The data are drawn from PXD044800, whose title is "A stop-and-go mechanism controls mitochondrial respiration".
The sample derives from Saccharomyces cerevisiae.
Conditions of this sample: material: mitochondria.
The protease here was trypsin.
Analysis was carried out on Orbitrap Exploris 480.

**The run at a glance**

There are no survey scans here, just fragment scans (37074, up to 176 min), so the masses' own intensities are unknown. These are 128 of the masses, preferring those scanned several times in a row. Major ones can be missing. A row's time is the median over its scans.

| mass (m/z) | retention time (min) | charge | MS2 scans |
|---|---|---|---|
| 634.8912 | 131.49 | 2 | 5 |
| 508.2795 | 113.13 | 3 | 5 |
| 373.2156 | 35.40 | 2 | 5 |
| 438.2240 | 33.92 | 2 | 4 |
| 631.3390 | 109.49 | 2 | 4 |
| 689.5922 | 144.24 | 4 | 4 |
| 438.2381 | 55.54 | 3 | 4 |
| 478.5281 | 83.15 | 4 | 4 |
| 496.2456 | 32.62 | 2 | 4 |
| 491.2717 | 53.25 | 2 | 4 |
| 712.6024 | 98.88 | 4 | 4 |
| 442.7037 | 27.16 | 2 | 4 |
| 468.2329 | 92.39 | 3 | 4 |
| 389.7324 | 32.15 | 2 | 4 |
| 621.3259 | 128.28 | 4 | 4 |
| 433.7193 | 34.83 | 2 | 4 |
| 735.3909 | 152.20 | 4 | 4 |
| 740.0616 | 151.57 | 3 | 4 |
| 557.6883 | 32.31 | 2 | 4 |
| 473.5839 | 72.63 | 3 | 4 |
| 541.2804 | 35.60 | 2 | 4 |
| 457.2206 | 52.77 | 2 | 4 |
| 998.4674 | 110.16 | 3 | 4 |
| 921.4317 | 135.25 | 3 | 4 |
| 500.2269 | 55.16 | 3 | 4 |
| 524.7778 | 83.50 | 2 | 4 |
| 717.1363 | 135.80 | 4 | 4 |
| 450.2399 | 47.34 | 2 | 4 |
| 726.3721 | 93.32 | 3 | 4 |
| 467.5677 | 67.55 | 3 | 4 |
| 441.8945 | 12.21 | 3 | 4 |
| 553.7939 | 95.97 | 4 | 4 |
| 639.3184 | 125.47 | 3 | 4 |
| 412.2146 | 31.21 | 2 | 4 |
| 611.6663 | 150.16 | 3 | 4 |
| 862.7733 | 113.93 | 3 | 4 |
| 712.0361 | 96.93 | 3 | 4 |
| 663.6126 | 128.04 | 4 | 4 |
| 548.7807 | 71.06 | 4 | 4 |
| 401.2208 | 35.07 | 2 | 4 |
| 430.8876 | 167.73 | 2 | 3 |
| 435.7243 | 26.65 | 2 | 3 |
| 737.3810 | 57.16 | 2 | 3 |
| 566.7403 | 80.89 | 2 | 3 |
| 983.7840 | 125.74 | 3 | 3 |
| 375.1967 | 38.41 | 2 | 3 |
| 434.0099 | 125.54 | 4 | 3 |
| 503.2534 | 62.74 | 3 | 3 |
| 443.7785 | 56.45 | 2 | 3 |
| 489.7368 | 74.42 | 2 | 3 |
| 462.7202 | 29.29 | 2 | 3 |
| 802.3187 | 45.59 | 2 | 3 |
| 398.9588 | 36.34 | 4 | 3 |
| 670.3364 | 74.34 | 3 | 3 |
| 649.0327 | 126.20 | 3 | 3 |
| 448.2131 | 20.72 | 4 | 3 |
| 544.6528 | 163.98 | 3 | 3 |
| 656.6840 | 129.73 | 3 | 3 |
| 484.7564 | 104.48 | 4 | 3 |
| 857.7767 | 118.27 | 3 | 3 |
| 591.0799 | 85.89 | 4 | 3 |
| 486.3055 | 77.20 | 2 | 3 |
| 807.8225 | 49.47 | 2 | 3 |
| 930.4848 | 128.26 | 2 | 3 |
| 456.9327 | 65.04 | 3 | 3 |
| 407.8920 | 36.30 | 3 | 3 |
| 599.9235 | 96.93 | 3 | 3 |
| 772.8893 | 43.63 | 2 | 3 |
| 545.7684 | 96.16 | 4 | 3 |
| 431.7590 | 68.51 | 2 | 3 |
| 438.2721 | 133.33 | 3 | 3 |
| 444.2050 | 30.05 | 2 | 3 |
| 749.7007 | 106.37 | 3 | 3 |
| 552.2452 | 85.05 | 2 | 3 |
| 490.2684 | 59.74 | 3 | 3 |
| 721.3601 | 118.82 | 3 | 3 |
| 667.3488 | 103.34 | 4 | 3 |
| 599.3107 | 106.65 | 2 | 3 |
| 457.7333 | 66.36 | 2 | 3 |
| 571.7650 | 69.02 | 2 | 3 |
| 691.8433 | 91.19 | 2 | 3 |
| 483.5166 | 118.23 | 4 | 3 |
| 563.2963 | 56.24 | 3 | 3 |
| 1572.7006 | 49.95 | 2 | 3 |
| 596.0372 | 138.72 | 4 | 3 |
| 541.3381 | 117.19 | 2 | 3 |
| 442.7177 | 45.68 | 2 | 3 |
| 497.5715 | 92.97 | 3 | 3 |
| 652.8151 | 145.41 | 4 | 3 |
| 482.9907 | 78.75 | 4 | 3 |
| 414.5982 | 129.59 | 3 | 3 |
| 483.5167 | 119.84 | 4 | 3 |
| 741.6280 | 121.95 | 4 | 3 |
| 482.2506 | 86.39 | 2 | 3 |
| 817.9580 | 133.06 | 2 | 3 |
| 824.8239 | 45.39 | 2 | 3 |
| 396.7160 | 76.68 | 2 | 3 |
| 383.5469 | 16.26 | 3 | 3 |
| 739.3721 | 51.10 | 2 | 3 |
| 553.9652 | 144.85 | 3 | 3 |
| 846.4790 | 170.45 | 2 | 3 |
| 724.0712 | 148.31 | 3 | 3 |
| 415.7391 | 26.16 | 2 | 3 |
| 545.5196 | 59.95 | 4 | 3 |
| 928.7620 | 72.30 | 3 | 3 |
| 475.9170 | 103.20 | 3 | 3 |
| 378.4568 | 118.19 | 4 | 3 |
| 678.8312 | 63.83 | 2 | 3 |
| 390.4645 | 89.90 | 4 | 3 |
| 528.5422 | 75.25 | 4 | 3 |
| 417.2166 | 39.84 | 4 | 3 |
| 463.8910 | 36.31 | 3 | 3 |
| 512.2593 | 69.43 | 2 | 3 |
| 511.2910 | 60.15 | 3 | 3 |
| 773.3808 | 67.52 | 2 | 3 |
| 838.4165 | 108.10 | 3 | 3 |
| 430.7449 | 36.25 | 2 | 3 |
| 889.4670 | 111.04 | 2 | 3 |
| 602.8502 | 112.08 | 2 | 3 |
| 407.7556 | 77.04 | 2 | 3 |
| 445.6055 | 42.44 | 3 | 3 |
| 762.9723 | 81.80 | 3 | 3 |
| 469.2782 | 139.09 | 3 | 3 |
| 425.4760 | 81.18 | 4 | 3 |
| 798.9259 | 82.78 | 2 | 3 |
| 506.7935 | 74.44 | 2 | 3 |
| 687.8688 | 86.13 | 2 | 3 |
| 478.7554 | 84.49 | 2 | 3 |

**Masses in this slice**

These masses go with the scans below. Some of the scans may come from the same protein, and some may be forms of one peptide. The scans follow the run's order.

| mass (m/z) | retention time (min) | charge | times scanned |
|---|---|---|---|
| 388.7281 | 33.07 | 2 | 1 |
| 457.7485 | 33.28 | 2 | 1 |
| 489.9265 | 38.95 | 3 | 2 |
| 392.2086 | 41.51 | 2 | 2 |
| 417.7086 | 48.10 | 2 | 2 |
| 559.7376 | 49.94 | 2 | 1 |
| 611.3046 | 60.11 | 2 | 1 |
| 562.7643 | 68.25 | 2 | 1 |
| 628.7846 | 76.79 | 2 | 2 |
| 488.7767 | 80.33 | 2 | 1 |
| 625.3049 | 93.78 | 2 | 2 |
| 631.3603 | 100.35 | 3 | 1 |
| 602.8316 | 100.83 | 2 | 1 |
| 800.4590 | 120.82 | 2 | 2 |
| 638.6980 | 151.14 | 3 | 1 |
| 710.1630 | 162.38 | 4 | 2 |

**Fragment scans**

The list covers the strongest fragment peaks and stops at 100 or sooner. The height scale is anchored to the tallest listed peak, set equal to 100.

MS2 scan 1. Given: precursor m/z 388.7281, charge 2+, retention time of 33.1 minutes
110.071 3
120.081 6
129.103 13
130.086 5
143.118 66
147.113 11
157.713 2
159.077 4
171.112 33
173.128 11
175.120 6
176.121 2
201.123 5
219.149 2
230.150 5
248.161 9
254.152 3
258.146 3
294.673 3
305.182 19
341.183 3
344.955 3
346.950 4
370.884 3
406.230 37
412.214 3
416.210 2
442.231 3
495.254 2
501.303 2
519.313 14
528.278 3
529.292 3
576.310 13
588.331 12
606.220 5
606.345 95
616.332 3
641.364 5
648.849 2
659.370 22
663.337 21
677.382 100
Leading candidate: VASLTGTK, probability 0.99
Source protein: Prohibitin-2 (PHB2, P50085)
Assignments: 677.382: y7 | 606.345: y6 | 143.118: a2 | 406.230: y4 | 171.112: b2 | 659.370: y7-H2O | 305.182: y3 | 519.313: y5 | 129.103: y1-H2O | 588.331: y6-H2O | 173.128: int SL-CO | 147.113: y1 | 248.161: y2 | 130.086: y1-NH3 | 201.123: int SL | 230.150: a3 | 159.077: int AS | 258.146: b3 | 529.292: b6 | 294.673: y6-H2O++ | 501.303: y5-H2O

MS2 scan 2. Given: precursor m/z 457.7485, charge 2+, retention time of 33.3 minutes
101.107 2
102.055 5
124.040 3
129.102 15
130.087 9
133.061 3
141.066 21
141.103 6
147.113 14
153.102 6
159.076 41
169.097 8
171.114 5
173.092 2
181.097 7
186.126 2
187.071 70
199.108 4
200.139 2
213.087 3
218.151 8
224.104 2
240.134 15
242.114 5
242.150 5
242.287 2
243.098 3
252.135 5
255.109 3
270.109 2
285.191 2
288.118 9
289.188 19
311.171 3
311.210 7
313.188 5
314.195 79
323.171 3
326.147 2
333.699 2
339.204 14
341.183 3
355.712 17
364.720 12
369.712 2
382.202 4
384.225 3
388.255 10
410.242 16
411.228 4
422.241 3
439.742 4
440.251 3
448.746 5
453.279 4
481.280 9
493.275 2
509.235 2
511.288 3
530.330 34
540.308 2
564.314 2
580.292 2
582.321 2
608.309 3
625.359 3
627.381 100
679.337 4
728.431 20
Leading candidate: GETPAAVAAK, probability 0.99
Source protein: Mitochondrial pyruvate carrier 3 (MPC3, P53311)
Assignments: 627.381: y7 | 314.195: y7++ | 187.071: b2 | 159.076: a2 | 530.330: y6 | 728.431: y8 | 289.188: y3 | 355.712: y8-H2O++ | 410.242: int PAAVA | 240.134: int PAA | 129.102: y1-H2O | 147.113: y1 | 339.204: int PAAV | 364.720: y8++ | 388.255: y4 | 130.087: y1-NH3 | 481.280: int PAAVAA | 288.118: b3 | 218.151: y2 | 169.097: int PA | 181.097: int TP-H2O | 141.103: int PA-CO | 102.055: Imm-E | 171.114: int AV | 242.150: int AAV | 313.188: int AAVA | 448.746: parent-H2O++ | 679.337: b8-H2O | 199.108: int TP | 341.183: int TPAA | 608.309: b7-H2O | 509.235: b6-H2O | 200.139: y2-H2O | 270.109: b3-H2O | 101.107: Imm-K

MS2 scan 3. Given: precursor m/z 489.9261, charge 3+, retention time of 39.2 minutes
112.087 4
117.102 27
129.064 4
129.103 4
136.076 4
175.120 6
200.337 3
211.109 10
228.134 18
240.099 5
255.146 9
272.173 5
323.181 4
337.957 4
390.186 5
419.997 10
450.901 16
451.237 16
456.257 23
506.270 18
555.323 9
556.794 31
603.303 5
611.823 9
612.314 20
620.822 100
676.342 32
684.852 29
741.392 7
Leading candidate: VQQTGGRGQ(deam)VPSPR, probability 0.95
Source protein: Prohibitin-2 (PHB2, P50085)
Assignments: 620.822: y12++ | 676.342: y13-NH3++ | 556.794: y11++ | 684.852: y13++ | 456.257: y4 | 612.314: y12-NH3++ | 228.134: b2 | 506.270: y10++ | 211.109: b2-NH3 | 611.823: y12-H2O++ | 255.146: y2-NH3 | 555.323: y5 | 741.392: y7 | 175.120: y1 | 272.173: y2 | 112.087: Imm-R-NH3

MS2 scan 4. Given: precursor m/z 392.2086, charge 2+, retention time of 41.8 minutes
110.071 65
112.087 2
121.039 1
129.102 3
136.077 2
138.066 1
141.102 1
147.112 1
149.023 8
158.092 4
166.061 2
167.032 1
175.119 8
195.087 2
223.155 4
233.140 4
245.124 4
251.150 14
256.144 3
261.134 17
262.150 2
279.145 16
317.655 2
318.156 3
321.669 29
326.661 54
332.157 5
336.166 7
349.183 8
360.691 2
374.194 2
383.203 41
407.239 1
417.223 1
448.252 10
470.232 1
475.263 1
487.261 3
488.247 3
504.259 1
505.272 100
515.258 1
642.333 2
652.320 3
Leading candidate: (fo)-IHGVSSR, probability 0.85
Source protein: Prohibitin-2 (PHB2, P50085)
Assignments: 505.272: y5 | 110.071: Imm-H | 383.203: parent-H2O++ | 321.669: y6++ | 261.134: b2-H2O | 279.145: b2 | 251.150: a2 | 448.252: y4 | 349.183: y3 | 175.119: y1 | 336.166: b3 | 332.157: y3-NH3 | 158.092: y1-NH3 | 245.124: y2-NH3 | 488.247: y5-NH3 | 487.261: y5-H2O | 318.156: b3-H2O | 262.150: y2 | 112.087: Imm-R-NH3 | 195.087: int HG | 642.333: y6 | 504.259: b5-H2O | 417.223: b4-H2O

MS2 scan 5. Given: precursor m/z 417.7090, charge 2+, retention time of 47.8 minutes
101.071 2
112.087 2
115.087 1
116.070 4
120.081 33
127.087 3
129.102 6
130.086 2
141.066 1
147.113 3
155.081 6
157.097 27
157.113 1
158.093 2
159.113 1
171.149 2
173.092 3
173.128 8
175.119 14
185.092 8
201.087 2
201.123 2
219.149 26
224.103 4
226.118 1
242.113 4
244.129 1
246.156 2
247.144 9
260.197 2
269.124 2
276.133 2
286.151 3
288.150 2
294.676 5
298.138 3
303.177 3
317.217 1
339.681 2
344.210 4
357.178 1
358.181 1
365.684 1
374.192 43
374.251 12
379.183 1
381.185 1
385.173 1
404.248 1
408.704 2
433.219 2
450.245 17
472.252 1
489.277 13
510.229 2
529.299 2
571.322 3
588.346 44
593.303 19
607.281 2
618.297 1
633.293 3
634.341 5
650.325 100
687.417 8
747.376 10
Leading candidate: SPGE(me)FQR, probability 0.90
Source protein: Prohibitin-2 (PHB2, P50085)
Assignments: 650.325: y5 | 374.192: y6++ | 120.081: Imm-F | 157.097: a2 | 593.303: y4 | 450.245: y3 | 175.119: y1 | 747.376: y6 | 185.092: b2 | 155.081: int PG | 242.113: b3 | 224.103: b3-H2O | 633.293: y5-NH3 | 303.177: y2 | 298.138: int PGE(me) | 286.151: y2-NH3 | 127.087: int PG-CO | 173.092: int GE(me)-CO | 433.219: y3-NH3 | 201.087: int GE(me) | 112.087: Imm-R-NH3 | 101.071: Imm-Q | 158.093: y1-NH3 | 276.133: int FQ | 408.704: parent-H2O++ | 288.150: y4-H2O++ | 357.178: a4 | 385.173: b4

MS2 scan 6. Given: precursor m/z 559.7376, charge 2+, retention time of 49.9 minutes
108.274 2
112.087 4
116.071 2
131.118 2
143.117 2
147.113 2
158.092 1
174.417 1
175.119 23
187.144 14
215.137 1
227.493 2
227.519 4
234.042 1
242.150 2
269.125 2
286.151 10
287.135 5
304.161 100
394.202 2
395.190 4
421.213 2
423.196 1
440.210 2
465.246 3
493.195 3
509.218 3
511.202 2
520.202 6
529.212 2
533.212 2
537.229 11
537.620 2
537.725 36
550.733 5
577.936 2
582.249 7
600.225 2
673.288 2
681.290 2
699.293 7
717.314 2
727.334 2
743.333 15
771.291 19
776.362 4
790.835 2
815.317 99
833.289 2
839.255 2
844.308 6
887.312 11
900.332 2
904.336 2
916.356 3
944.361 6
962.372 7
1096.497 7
Leading candidate: TLGQDYDER with a sodium ion in place of a proton (+21.982 Da); the site is not settled, probability 0.90
Source protein: Prohibitin-2 (PHB2, P50085)
Assignments: 304.161: y2 | 815.317: b7 | 175.119: y1 | 187.144: a2 | 887.312: y7-NH3 | 537.229: b5 | 286.151: y2-H2O | 582.249: y4 | 944.361: b8 | 520.202: b5-NH3 | 287.135: y2-NH3 | 550.733: parent-H2O++ | 112.087: Imm-R-NH3 | 509.218: y8++ | 904.336: y7 | 215.137: b2 | 158.092: y1-NH3

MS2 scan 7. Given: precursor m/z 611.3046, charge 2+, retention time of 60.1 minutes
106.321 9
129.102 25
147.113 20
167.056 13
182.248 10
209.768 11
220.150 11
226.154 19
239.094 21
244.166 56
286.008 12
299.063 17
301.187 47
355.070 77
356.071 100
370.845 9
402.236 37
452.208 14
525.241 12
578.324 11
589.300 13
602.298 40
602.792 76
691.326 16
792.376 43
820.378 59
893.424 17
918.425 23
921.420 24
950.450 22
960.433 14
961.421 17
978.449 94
Leading candidate: RFWNSETGPK, probability 0.99
Source protein: Mitochondrial pyruvate carrier 3 (MPC3, P53311)
Assignments: 978.449: b8 | 602.792: parent-NH3++ | 820.378: b6 | 244.166: y2 | 301.187: y3 | 792.376: a6 | 602.298: parent-H2O++ | 402.236: y4 | 129.102: y1-H2O | 921.420: b7 | 918.425: y8 | 950.450: a8 | 147.113: y1 | 226.154: y2-H2O | 961.421: b8-NH3 | 893.424: a7 | 691.326: b5 | 960.433: b8-H2O | 452.208: b7-H2O++

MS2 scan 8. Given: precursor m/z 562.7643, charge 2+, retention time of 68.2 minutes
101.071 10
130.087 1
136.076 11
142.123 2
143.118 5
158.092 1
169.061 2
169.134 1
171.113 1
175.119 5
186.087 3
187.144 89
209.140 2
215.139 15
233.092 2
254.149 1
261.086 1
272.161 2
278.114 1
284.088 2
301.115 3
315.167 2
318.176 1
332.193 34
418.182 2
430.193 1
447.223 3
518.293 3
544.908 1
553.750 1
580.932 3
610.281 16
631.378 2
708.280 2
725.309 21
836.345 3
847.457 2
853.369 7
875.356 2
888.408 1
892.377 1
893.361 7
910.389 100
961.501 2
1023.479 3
Leading candidate: no peptide assigned

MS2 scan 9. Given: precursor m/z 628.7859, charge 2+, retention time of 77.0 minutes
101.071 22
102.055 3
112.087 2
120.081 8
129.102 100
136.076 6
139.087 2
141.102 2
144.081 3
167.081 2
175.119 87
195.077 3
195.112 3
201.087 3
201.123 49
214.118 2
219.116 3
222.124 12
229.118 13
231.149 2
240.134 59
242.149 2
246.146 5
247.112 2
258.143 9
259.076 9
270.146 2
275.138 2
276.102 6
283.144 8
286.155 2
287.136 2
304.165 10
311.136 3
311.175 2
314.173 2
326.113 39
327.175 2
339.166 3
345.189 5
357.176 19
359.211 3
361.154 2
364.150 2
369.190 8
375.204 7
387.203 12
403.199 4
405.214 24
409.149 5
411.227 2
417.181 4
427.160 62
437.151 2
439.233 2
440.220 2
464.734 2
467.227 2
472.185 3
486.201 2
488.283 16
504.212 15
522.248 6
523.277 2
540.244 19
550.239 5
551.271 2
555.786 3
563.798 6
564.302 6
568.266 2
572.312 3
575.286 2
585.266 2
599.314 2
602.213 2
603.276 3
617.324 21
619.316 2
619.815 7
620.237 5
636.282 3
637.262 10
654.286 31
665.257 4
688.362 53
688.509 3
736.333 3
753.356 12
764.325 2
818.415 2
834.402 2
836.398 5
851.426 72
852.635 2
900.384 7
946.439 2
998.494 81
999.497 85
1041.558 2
Leading candidate: DLQM(ox)VNITC(triox)R, probability 0.90
Source protein: Prohibitin-2 (PHB2, P50085)
Assignments: 175.119: y1 | 427.160: y3 | 201.123: a2 | 326.113: y2 | 654.286: y5 | 101.071: Imm-Q | 540.244: y4 | 357.176: b3 | 504.212: b4 | 229.118: b2 | 753.356: y6 | 637.262: y5-NH3 | 900.384: y7 | 836.398: y7-CH4SO | 409.149: y3-H2O | 339.166: b3-H2O | 636.282: y5-H2O | 736.333: y6-NH3 | 603.276: b5 | 361.154: int M(ox)VN | 486.201: b4-H2O | 575.286: a5 | 112.087: Imm-R-NH3 | 585.266: b5-H2O

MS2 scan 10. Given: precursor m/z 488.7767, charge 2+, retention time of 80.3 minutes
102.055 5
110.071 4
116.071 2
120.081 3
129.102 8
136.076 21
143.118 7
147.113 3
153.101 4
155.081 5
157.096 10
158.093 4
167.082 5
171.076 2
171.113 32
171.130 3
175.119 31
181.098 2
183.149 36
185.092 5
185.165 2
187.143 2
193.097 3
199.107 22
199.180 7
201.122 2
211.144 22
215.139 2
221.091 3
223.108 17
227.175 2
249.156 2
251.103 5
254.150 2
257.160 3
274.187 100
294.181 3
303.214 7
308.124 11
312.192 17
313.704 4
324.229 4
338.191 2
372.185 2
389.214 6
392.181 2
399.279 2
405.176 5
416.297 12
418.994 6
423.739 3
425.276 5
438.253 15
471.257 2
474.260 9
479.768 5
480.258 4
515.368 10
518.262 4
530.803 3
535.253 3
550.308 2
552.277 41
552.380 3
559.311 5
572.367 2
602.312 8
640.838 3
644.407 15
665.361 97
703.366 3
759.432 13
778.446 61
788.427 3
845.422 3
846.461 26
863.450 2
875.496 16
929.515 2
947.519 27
Leading candidate: TPIIYDVR, probability 0.99
Source protein: Prohibitin-2 (PHB2, P50085)
Assignments: 274.187: y2 | 665.361: y5 | 778.446: y6 | 552.277: y4 | 183.149: int PI-CO | 171.113: a2 | 175.119: y1 | 211.144: int PI | 199.107: b2 | 136.076: Imm-Y | 312.192: b3 | 875.496: y7 | 438.253: y7++ | 199.180: int II-CO | 389.214: y3 | 425.276: b4 | 479.768: parent-H2O++ | 158.093: y1-NH3 | 324.229: int PII | 480.258: parent-NH3++ | 703.366: b6 | 294.181: b3-H2O | 257.160: y2-NH3 | 535.253: y4-NH3 | 392.181: int IYD | 227.175: int II | 372.185: y3-NH3 | 181.098: b2-H2O

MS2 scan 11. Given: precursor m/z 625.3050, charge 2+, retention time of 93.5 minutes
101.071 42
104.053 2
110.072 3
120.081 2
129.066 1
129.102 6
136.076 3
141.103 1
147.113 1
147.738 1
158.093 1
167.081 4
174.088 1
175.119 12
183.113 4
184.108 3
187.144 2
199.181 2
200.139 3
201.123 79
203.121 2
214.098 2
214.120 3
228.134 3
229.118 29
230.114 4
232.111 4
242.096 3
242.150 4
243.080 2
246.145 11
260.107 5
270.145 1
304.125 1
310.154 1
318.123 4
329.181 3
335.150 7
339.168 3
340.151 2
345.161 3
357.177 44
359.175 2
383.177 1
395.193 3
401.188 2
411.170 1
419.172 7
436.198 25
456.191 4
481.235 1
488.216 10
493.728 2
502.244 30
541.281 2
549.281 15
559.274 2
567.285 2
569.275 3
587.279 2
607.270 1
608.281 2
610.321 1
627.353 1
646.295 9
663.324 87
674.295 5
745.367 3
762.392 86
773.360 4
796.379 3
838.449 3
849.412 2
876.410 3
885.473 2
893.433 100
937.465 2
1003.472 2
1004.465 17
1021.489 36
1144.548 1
Compared with scan 9, this peptide measures about 6.96 Da lighter. The peaks in common include scan 9's b2, b3 and y1. Shifted by that mass: that scan's y7 to 893.433.
Leading candidate: DLQMVNITC(cam)R, probability 0.99
Source protein: Prohibitin-2 (PHB2, P50085)
Assignments: 893.433: y7 | 663.324: y5 | 762.392: y6 | 201.123: a2 | 357.177: b3 | 101.071: Imm-Q | 1021.489: y8 | 502.244: y8-H2O++ | 229.118: b2 | 436.198: y3 | 1004.465: y8-NH3 | 549.281: y4 | 175.119: y1 | 488.216: b4 | 646.295: y5-NH3 | 335.150: y2 | 419.172: y3-NH3 | 260.107: int QM | 232.111: int QM-CO | 242.150: int LQ | 318.123: y2-NH3 | 876.410: y7-NH3 | 745.367: y6-NH3 | 569.275: b5-H2O | 345.161: int MVN | 214.120: int VN | 200.139: int NI-CO | 228.134: int NI | 329.181: a3 | 339.168: b3-H2O | 359.175: int QMV | 559.274: y9-NH3++ | 104.053: Imm-M | 340.151: b3-NH3 | 1003.472: y8-H2O | 158.093: y1-NH3

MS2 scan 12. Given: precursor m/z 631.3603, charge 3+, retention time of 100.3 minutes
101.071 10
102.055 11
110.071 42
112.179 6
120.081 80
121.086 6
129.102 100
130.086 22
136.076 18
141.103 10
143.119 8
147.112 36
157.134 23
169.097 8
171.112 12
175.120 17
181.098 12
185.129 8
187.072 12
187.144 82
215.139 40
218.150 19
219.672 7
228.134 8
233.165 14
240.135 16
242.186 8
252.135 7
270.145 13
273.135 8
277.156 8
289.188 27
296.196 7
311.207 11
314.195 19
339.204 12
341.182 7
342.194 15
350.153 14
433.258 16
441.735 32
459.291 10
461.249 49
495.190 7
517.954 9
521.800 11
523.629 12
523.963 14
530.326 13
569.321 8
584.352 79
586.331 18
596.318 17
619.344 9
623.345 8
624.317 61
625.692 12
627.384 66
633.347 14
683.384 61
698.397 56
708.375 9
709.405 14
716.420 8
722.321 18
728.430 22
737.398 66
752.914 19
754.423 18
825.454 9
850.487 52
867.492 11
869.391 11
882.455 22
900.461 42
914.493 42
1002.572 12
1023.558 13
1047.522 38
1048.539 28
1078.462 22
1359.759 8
Against scan 2, the neutral mass is about 977.58 Da heavier. The peaks in common include scan 2's y1, y2, y3, y6, y7, y7++ and y8.
Leading candidate: (pyro)-QVIHYIIKGETPAAVAAK, probability 0.99
Source protein: Mitochondrial pyruvate carrier 3 (MPC3, P53311)
Assignments: 129.102: y1-H2O | 627.384: y7 | 737.398: b6 | 624.317: b5 | 850.487: b7 | 461.249: b4 | 110.071: Imm-H | 914.493: y10 | 147.112: y1 | 289.188: y3 | 130.086: y1-NH3 | 728.430: y8 | 218.150: y2 | 752.914: b14++ | 314.195: y7++ | 136.076: Imm-Y | 596.318: a5 | 240.135: int PAA | 433.258: a4 | 709.405: a6 | 523.963: y15+++ isotope | 633.347: b11++ | 530.326: y6 | 270.145: int TPA | 625.692: parent-NH3+++ | 339.204: int PAAV | 523.629: y15+++ | 521.800: y11++ | 102.055: Imm-E | 459.291: y5 | 101.071: Imm-Q | 716.420: y14++ | 252.135: int TPA-H2O | 341.182: int TPAA | 296.196: a3

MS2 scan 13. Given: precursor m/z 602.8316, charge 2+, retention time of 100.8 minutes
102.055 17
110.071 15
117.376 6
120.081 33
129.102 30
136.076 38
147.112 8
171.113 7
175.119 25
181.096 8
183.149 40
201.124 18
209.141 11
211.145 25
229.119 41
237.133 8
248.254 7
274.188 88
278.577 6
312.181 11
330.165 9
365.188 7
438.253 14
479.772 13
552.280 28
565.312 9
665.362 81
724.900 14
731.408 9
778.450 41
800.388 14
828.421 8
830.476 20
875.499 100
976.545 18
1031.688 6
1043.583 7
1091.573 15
Against scan 10, this peptide measures about 228.11 Da heavier. Shared peaks include scan 10's y1, y2, y4, y5, y6, y7 and y7++.
Leading candidate: LDTPIIYDVR, probability 0.99
Source protein: Prohibitin-2 (PHB2, P50085)
Assignments: 875.499: y7 | 274.188: y2 | 665.362: y5 | 778.450: y6 | 229.119: b2 | 183.149: int PI-CO | 136.076: Imm-Y | 552.280: y4 | 175.119: y1 | 211.145: int PI | 201.124: a2 | 976.545: y8 | 1091.573: y9 | 438.253: y7++ | 479.772: y8-H2O++ | 330.165: b3

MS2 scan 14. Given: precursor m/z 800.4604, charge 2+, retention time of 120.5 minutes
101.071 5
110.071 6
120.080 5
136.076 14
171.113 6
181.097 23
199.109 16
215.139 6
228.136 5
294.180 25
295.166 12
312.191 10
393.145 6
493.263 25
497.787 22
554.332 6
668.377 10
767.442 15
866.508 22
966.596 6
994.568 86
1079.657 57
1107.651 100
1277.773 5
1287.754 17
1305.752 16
Leading candidate: VLSRPDVVQLPTIY, probability 0.90
Source protein: Prohibitin-2 (PHB2, P50085)
Assignments: 1107.651: b10 | 994.568: b9 | 1079.657: a10 | 294.180: int LPT-H2O | 493.263: y4 | 181.097: int PT-H2O | 497.787: b9++ | 866.508: b8 | 1287.754: b12-H2O | 199.109: int PT | 1305.752: b12 | 767.442: b7 | 136.076: Imm-Y | 295.166: y2 | 312.191: int LPT | 668.377: b6 | 171.113: int PT-CO | 554.332: b10++ | 215.139: int TI | 228.136: int VQ | 101.071: Imm-Q

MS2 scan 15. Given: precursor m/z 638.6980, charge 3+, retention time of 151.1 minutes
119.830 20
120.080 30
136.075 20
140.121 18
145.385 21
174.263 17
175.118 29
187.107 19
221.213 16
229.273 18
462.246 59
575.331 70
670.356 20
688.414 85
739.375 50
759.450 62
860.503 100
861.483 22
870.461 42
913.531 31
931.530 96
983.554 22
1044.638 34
Leading candidate: VSGAQNLSLLATALIWTR, probability 0.99
Source protein: Mitochondrial pyruvate carrier 3 (MPC3, P53311)
Assignments: 860.503: y7 | 931.530: y8 | 688.414: y5 | 575.331: y4 | 759.450: y6 | 462.246: y3 | 739.375: b8-H2O | 870.461: b9 | 1044.638: y9 | 913.531: y8-H2O | 175.118: y1 | 983.554: b10 | 670.356: b7 | 187.107: b2

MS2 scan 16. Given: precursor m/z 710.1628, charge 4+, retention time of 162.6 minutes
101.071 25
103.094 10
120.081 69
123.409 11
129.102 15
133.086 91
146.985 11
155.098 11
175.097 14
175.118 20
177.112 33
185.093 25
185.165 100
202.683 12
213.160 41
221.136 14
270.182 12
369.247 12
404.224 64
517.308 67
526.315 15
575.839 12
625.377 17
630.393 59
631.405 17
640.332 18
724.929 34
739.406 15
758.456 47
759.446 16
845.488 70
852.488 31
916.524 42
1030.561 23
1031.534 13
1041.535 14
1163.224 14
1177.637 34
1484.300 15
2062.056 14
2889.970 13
Leading candidate: VLPSIVNEVLKAVVAQFNASQLITQR, probability 0.90
Source protein: Prohibitin-2 (PHB2, P50085)
Assignments: 185.165: a2 | 845.488: y7 | 120.081: Imm-F | 517.308: y4 | 404.224: y3 | 630.393: y5 | 758.456: y6 | 916.524: y8 | 213.160: b2 | 1177.637: y10 | 852.488: b8 | 101.071: Imm-Q | 185.093: int PS | 1030.561: y9 | 175.118: y1 | 640.332: int PSIVNE | 270.182: int AVV

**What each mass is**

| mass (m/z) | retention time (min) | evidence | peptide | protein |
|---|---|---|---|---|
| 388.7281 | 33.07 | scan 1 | VASLTGTK | PHB2 |
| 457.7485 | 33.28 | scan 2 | GETPAAVAAK | MPC3 |
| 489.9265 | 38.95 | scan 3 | VQQTGGRGQ(deam)VPSPR | PHB2 |
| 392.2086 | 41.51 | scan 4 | (fo)-IHGVSSR | PHB2 |
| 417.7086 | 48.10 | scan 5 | SPGE(me)FQR | PHB2 |
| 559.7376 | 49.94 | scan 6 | TLGQDYDER, carrying a sodium ion in place of a proton (+21.982 Da) at an undetermined site | PHB2 |
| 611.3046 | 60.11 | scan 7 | RFWNSETGPK | MPC3 |
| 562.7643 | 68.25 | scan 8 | unlabelled | - |
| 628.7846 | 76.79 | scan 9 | DLQM(ox)VNITC(triox)R | PHB2 |
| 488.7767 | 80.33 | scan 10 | TPIIYDVR | PHB2 |
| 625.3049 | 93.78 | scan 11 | DLQMVNITC(cam)R | PHB2 |
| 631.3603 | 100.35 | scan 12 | (pyro)-QVIHYIIKGETPAAVAAK | MPC3 |
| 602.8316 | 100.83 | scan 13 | LDTPIIYDVR | PHB2 |
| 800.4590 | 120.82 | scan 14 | VLSRPDVVQLPTIY | PHB2 |
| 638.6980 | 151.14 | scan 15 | VSGAQNLSLLATALIWTR | MPC3 |
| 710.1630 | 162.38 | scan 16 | VLPSIVNEVLKAVVAQFNASQLITQR | PHB2 |

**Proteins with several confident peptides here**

- Scans 1, 3, 4, 5, 6, 9, 10, 11, 13, 14 and 16: 10 peptides of Prohibitin-2 (PHB2, P50085). These scans cover residues 4-10, 22-35, 73-79, 92-101, 107-138 and 140-174 of its 310 residues.
- Scans 2, 7, 12 and 15: 4 peptides of Mitochondrial pyruvate carrier 3 (MPC3, P53311). These scans cover residues 12-21, 49-66 and 109-126 of its 146 residues.